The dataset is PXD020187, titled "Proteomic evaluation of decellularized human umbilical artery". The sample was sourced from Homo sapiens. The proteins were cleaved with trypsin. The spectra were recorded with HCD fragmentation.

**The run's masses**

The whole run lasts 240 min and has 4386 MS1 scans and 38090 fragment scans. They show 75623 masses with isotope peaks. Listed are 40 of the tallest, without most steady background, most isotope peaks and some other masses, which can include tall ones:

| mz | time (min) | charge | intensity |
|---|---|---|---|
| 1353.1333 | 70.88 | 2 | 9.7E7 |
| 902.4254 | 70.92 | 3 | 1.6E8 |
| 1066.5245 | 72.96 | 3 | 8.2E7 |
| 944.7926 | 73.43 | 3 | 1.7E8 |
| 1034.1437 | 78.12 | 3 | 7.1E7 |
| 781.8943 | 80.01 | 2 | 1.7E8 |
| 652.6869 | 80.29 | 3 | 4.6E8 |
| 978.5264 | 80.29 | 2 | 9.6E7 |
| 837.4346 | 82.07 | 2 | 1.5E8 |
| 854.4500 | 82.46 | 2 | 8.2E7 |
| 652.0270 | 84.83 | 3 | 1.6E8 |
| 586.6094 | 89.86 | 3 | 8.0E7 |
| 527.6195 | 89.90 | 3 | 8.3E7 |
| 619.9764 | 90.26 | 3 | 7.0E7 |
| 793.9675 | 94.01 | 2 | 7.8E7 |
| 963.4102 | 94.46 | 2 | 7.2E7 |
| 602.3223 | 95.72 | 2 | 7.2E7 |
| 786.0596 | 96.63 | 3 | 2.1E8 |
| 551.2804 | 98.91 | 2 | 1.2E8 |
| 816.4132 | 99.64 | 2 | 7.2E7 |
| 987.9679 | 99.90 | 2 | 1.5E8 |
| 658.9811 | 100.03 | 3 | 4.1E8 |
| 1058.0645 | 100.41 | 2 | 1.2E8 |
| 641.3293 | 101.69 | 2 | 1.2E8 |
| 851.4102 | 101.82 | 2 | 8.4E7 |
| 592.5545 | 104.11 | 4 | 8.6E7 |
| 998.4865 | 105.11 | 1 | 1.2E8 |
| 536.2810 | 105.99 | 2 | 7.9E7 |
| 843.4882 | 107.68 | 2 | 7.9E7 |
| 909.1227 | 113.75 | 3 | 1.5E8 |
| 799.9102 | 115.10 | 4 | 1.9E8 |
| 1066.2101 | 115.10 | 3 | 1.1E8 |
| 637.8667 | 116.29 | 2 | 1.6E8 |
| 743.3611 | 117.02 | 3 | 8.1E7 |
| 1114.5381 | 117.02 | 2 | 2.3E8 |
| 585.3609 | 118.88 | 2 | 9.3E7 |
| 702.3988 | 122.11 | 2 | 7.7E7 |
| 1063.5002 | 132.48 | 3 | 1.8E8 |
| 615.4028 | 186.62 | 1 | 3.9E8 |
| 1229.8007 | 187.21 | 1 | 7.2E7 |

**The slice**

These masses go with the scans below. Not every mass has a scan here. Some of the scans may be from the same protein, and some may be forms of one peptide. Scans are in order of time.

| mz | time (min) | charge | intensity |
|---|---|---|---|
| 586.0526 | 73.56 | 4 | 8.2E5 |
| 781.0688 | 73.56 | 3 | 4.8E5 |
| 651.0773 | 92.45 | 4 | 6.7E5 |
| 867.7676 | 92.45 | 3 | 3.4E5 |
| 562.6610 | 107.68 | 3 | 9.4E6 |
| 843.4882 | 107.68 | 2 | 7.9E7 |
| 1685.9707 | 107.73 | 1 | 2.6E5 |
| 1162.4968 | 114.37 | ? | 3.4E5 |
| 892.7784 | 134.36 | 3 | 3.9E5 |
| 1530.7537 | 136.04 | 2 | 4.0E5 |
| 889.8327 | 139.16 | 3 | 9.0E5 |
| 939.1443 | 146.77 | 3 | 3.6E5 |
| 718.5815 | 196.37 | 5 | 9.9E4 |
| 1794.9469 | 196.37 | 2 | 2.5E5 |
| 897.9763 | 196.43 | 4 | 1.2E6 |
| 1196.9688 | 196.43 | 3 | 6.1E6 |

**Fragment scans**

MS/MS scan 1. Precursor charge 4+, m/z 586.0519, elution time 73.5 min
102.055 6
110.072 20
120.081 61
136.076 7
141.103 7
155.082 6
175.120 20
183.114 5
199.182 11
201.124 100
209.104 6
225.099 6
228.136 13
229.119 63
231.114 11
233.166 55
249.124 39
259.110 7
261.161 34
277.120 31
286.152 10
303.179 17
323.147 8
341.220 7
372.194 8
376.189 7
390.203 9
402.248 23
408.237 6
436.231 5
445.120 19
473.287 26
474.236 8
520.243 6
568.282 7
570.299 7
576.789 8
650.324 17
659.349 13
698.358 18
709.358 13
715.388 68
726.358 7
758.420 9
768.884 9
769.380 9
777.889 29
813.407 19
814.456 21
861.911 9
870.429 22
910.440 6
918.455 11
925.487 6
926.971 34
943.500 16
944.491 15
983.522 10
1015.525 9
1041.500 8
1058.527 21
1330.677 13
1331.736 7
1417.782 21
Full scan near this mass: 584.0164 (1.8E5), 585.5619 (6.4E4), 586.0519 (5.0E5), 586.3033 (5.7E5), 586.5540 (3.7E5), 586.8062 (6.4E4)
Candidates, best first:
1. VEFLLNAHSSK(cam)DEVQNAVQR (confidence 70%)
2. something else (confidence 30%)
Annotated peaks: 102.055 = imm(E), 110.072 = imm(H), 120.081 = imm(F), 175.120 = y1, 201.124 = a2, 209.104 = int AH, 225.099 = int HS, 228.136 = int LN, 229.119 = b2, 233.166 = int FL-28, 249.124 = int EF-28, 259.110 = int EF-18, 261.161 = int FL, 277.120 = int EF, 286.152 = y2-17, 303.179 = y2, 323.147 = int NAH, 341.220 = int LLN, 372.194 = int EFL-18, 376.189 = b3, 390.203 = int EFL, 402.248 = y3, 436.231 = int LNAH, 473.287 = y4, 570.299 = y5-17, 698.358 = y6-17, 709.358 = y12^2, 715.388 = y6, 768.884 = y13-18^2, 769.380 = y13-17^2, 777.889 = y13^2, 813.407 = y14^2, 814.456 = y7, 861.911 = y15-17^2, 870.429 = y15^2, 918.455 = y16-17^2, 925.487 = y8-18, 926.971 = y16^2, 943.500 = y8, 944.491 = y8 13C, 983.522 = y17^2, 1041.500 = y9-17, 1058.527 = y9, 1330.677 = y11

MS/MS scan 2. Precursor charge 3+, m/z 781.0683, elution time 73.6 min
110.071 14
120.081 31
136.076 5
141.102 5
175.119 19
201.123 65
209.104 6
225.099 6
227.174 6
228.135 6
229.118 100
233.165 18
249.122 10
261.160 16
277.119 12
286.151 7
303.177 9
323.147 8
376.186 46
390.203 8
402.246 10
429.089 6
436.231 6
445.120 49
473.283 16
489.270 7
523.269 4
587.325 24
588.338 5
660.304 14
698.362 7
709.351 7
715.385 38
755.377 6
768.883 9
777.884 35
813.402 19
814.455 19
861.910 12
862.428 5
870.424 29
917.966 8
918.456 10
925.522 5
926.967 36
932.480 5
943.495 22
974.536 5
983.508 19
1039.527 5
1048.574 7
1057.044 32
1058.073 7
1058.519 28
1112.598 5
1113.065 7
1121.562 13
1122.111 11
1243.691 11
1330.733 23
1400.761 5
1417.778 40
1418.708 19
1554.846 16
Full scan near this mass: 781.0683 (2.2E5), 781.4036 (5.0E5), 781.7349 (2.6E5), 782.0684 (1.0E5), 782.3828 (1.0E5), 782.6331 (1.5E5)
Candidates, best first:
1. VEFLLNAHSSK(cam)DEVQNAVQR (confidence 70%)
2. something else (confidence 30%)
Annotated peaks: 110.071 = imm(H), 120.081 = imm(F), 175.119 = y1, 201.123 = a2, 209.104 = int AH, 225.099 = int HS, 227.174 = int LL, 228.135 = int LN, 229.118 = b2, 233.165 = int FL-28, 249.122 = int EF-28, 261.160 = int FL, 277.119 = int EF, 286.151 = y2-17, 303.177 = y2, 323.147 = int NAH, 376.186 = b3, 390.203 = int EFL, 402.246 = y3, 436.231 = int LNAH, 473.283 = y4, 489.270 = b4, 587.325 = y5, 588.338 = y5 13C, 709.351 = y12^2, 715.385 = y6, 755.377 = b13-18^2, 768.883 = y13-18^2, 777.884 = y13^2, 813.402 = y14^2, 814.455 = y7, 861.910 = y15-17^2, 870.424 = y15^2, 917.966 = y16-18^2, 918.456 = y16-17^2, 926.967 = y16^2, 943.495 = y8, 983.508 = y17^2, 1057.044 = y18^2, 1058.519 = y9, 1121.562 = y19^2

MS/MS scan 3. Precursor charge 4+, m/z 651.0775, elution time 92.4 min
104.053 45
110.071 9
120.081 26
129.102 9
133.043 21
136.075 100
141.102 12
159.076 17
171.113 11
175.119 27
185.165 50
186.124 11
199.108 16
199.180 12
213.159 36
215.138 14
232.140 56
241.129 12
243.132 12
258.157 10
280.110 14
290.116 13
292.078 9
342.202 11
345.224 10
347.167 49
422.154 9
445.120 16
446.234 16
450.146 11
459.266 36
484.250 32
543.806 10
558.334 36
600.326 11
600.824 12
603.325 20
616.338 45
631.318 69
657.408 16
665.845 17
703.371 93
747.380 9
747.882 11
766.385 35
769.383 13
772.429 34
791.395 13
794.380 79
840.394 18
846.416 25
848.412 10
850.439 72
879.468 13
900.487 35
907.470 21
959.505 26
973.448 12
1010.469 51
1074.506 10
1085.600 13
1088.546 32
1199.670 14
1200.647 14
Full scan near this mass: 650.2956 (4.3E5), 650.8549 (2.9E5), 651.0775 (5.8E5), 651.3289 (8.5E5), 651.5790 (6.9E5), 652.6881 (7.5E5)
Candidates, best first:
1. TRPEFYLNSYMNK(cam)QDVVNAVR (confidence 90%)
Annotated peaks: 104.053 = imm(M), 120.081 = imm(F), 136.075 = imm(Y), 171.113 = int AV, 175.119 = y1, 241.129 = b2-17, 258.157 = b2, 345.224 = y3, 459.266 = y4, 484.250 = b4, 558.334 = y5, 600.326 = y10^2, 600.824 = y10^2 13C, 603.325 = a5, 631.318 = b5, 657.408 = y6, 665.845 = y11^2, 747.380 = y12^2, 747.882 = y12^2 13C, 766.385 = a6, 772.429 = y7, 794.380 = b6, 879.468 = a7, 900.487 = y8, 907.470 = b7, 1085.600 = y9

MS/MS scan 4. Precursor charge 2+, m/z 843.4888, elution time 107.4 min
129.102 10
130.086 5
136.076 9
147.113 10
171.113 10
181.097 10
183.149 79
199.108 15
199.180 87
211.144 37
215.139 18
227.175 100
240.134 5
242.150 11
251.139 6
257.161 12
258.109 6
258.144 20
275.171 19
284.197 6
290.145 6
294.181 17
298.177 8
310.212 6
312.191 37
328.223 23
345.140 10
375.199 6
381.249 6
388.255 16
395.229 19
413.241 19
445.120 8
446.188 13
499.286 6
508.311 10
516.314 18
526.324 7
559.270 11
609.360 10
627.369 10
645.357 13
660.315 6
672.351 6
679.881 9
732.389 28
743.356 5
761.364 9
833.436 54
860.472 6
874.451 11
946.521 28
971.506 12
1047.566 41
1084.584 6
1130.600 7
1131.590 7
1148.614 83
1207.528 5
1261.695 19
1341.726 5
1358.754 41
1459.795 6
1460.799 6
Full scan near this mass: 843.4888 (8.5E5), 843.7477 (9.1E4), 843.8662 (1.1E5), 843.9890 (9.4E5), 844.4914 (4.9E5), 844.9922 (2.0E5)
Candidates, best first:
1. LLTPITTLTSEQIQK (confidence 99%)
Annotated peaks: 129.102 = y1-18, 130.086 = y1-17, 147.113 = y1, 171.113 = int TP-28, 181.097 = int TP-18, 183.149 = int PI-28, 199.108 = int TP, 199.180 = a2, 211.144 = int PI, 215.139 = int LT, 227.175 = b2, 242.150 = int QI, 257.161 = y2-18, 258.109 = int EQ, 258.144 = y2-17, 275.171 = y2, 294.181 = int LTP-18, 310.212 = b3-18, 312.191 = int LTP, 328.223 = b3, 345.140 = int SEQ, 388.255 = y3, 413.241 = int TPIT, 446.188 = int TSEQ, 499.286 = y4-17, 516.314 = y4, 526.324 = int PITTL, 627.369 = int PITTLT, 645.357 = y5, 679.881 = y12^2, 732.389 = y6, 833.436 = y7, 946.521 = y8, 1047.566 = y9, 1130.600 = y10-18, 1131.590 = y10-17, 1148.614 = y10, 1261.695 = y11, 1341.726 = y12-17, 1358.754 = y12, 1459.795 = y13, 1460.799 = y13 13C

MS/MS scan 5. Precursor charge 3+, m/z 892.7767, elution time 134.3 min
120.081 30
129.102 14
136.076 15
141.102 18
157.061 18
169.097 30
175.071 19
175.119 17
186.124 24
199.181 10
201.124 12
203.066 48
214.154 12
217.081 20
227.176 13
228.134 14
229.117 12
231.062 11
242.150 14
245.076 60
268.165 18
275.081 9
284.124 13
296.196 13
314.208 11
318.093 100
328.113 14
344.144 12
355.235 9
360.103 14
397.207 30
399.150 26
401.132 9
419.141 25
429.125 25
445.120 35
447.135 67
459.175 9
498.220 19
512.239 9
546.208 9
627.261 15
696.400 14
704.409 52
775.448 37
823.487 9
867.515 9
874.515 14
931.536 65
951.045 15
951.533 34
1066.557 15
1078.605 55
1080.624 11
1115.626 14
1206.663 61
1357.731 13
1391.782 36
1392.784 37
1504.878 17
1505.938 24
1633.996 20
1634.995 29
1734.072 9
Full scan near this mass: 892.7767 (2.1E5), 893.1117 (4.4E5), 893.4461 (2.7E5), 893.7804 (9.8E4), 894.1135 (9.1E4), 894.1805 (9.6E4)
Candidates, best first:
1. SDDEVDDPAVELK(cam)QFGVAPFTIAR (confidence 90%)
Annotated peaks: 120.081 = imm(F), 141.102 = int PA-28, 169.097 = int PA, 175.071 = a2, 175.119 = y1, 201.124 = int EV-28, 203.066 = b2, 217.081 = int DE-28, 228.134 = int GVA, 229.117 = int EV, 231.062 = int DD, 245.076 = int DE, 268.165 = int PAV, 284.124 = int DPA, 318.093 = b3, 328.113 = int DDP, 344.144 = int DEV, 360.103 = int DDE, 397.207 = int PAVE, 399.150 = int DDPA, 419.141 = a4, 429.125 = b4-18, 447.135 = b4, 459.175 = int DDEV, 546.208 = b5, 696.400 = y12^2, 704.409 = y6, 775.448 = y7, 874.515 = y8, 931.536 = y9, 951.045 = y17^2, 1078.605 = y10, 1206.663 = y11, 1391.782 = y12, 1392.784 = y12 13C, 1504.878 = y13

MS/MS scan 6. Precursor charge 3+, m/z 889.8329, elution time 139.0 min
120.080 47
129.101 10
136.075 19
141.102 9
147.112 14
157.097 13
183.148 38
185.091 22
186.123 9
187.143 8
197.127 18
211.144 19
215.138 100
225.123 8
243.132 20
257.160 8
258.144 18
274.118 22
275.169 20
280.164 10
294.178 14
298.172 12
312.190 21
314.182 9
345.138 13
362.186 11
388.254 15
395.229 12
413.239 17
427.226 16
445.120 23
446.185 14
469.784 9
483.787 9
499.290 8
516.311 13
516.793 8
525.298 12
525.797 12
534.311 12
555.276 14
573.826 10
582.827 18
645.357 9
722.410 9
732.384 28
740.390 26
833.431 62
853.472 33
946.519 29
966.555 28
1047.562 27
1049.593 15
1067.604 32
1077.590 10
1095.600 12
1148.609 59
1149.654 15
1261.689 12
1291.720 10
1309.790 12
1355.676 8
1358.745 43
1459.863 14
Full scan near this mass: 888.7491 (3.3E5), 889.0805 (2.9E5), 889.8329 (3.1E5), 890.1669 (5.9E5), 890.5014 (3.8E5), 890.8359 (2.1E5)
Compared with scan 4, this peptide measures about 981.51 Da heavier. Recurring here: scan 4's y5, y6, y7, y8, y9, y10, y11 and y12.
Candidates, best first:
1. ELPSLEQK(cam)LLTPITTLTSEQIQK (confidence 70%)
2. something else (confidence 30%)
Annotated peaks: 129.101 = y1-18, 147.112 = y1, 157.097 = int PS-28, 183.148 = int LP-28, 185.091 = int PS, 211.144 = int LP, 215.138 = a2, 225.123 = b2-18, 243.132 = b2, 257.160 = y2-18, 258.144 = y2-17, 275.169 = y2, 280.164 = int LPS-18, 298.172 = int LPS, 312.190 = a3, 314.182 = int QK(cam), 345.138 = int SEQ, 388.254 = y3, 413.239 = int TPIT, 446.185 = int TSEQ, 499.290 = y4-17, 516.311 = y4, 555.276 = int PSLEQ, 645.357 = y5, 732.384 = y6, 740.390 = int PSLEQK(cam), 833.431 = y7, 946.519 = y8, 1047.562 = y9, 1067.604 = a9, 1077.590 = b9-18, 1095.600 = b9, 1148.609 = y10, 1261.689 = y11, 1291.720 = b11-18, 1358.745 = y12

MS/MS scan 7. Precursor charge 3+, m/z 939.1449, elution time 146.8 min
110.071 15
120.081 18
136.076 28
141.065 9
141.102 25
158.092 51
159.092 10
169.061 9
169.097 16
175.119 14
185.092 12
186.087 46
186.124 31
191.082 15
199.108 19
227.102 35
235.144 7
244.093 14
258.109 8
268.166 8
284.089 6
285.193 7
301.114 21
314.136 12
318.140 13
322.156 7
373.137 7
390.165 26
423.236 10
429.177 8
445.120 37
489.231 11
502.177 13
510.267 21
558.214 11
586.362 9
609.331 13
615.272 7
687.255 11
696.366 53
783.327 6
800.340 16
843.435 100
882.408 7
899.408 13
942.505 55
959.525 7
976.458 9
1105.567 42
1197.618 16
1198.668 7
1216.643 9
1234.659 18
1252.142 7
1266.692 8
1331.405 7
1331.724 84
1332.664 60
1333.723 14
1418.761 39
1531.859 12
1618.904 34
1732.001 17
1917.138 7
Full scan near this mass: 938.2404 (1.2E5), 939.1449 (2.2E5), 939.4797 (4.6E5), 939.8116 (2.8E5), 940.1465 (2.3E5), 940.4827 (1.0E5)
Candidates, best first:
1. NADQEELVK(cam)ISLSPEYVFSVSTFR (confidence 70%)
2. something else (confidence 30%)
Annotated peaks: 120.081 = imm(F), 136.076 = imm(Y), 158.092 = a2, 169.061 = b2-17, 175.119 = y1, 185.092 = int SP, 186.087 = b2, 199.108 = int PE-28, 227.102 = int PE, 244.093 = int DQ, 258.109 = int QE, 284.089 = b3-17, 285.193 = int VK(cam), 301.114 = b3, 314.136 = int SPE, 373.137 = int DQE, 390.165 = int PEY, 423.236 = y3, 429.177 = b4, 489.231 = int PEYV, 502.177 = int DQEE, 510.267 = y4, 558.214 = b5, 609.331 = y5, 687.255 = b6, 696.366 = y6, 800.340 = b7, 843.435 = y7, 899.408 = b8, 942.505 = y8, 1105.567 = y9, 1197.618 = b10

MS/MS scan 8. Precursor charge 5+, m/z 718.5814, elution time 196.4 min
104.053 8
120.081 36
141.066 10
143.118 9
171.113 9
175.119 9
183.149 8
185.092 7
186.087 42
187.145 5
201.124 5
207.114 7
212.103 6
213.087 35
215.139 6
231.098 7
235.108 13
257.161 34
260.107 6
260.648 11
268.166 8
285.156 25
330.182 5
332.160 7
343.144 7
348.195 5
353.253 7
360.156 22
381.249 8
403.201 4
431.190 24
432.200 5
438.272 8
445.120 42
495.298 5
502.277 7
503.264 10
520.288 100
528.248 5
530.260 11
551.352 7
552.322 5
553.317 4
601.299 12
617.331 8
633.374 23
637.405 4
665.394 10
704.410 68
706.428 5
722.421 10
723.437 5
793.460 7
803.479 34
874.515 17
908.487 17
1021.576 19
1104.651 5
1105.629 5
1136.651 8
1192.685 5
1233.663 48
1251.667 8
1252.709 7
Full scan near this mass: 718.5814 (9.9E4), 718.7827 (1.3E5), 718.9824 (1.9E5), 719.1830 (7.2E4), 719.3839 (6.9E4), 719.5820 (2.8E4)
Candidates, best first:
1. GGAVPIGIGIGNADITEMQTISFIPDFAVAIPTFR (confidence 90%)
Annotated peaks: 104.053 = imm(M), 120.081 = imm(F), 143.118 = int AV-28, 171.113 = int AV, 175.119 = y1, 185.092 = int PD-28, 186.087 = b3, 187.145 = int IT-28, 201.124 = int IS, 207.114 = int SF-28, 213.087 = int PD, 215.139 = int IT, 231.098 = int TE, 235.108 = int SF, 257.161 = a4, 260.107 = int MQ, 260.648 = y4^2, 268.166 = int AVP, 285.156 = b4, 330.182 = int ISF-18, 348.195 = int ISF, 360.156 = int PDF, 381.249 = int AVPI, 431.190 = int PDFA, 432.200 = int PDFA 13C, 438.272 = int PIGIG, 495.298 = b6, 502.277 = y4-18, 503.264 = y4-17, 520.288 = y4, 530.260 = int PDFAV, 551.352 = int PIGIGI, 601.299 = int PDFAVA, 617.331 = y11^2, 633.374 = y5, 637.405 = a8, 665.394 = b8, 704.410 = y6, 722.421 = b9, 723.437 = b9 13C, 803.479 = y7, 874.515 = y8, 1021.576 = y9, 1233.663 = y11

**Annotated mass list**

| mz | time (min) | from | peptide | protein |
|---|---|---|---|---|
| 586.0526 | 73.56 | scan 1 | VEFLLNAHSSK(cam)DEVQNAVQR (uncertain) | COL6A3, if the peptide is right |
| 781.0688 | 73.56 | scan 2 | VEFLLNAHSSK(cam)DEVQNAVQR (uncertain) | COL6A3, if the peptide is right |
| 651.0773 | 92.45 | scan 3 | TRPEFYLNSYMNK(cam)QDVVNAVR | COL6A3 |
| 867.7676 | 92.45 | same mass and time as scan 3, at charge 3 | TRPEFYLNSYMNK(cam)QDVVNAVR | COL6A3 |
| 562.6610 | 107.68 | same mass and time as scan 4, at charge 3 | LLTPITTLTSEQIQK | COL6A3 |
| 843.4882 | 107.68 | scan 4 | LLTPITTLTSEQIQK | COL6A3 |
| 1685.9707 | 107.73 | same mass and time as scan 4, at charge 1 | LLTPITTLTSEQIQK | COL6A3 |
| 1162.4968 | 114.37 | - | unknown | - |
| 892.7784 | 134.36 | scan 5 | SDDEVDDPAVELK(cam)QFGVAPFTIAR | COL6A3 |
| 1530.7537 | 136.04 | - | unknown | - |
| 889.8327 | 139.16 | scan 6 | ELPSLEQK(cam)LLTPITTLTSEQIQK (uncertain) | COL6A3, if the peptide is right |
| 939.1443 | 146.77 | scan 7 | NADQEELVK(cam)ISLSPEYVFSVSTFR (uncertain) | COL6A3, if the peptide is right |
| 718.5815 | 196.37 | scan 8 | GGAVPIGIGIGNADITEMQTISFIPDFAVAIPTFR | COL6A3 |
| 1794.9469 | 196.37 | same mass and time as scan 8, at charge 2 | GGAVPIGIGIGNADITEMQTISFIPDFAVAIPTFR | COL6A3 |
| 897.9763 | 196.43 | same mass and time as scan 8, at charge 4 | GGAVPIGIGIGNADITEMQTISFIPDFAVAIPTFR | COL6A3 |
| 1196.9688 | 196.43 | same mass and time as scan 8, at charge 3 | GGAVPIGIGIGNADITEMQTISFIPDFAVAIPTFR | COL6A3 |

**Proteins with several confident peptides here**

- Scans 3, 4, 5 and 8: 4 peptides of Collagen alpha-3(VI) chain (COL6A3, P12111). These scans cover residues 1076-1096, 1158-1192, 1348-1371 and 1404-1418 of its 3177 residues. Scans 1, 2, 6 and 7 may belong here too.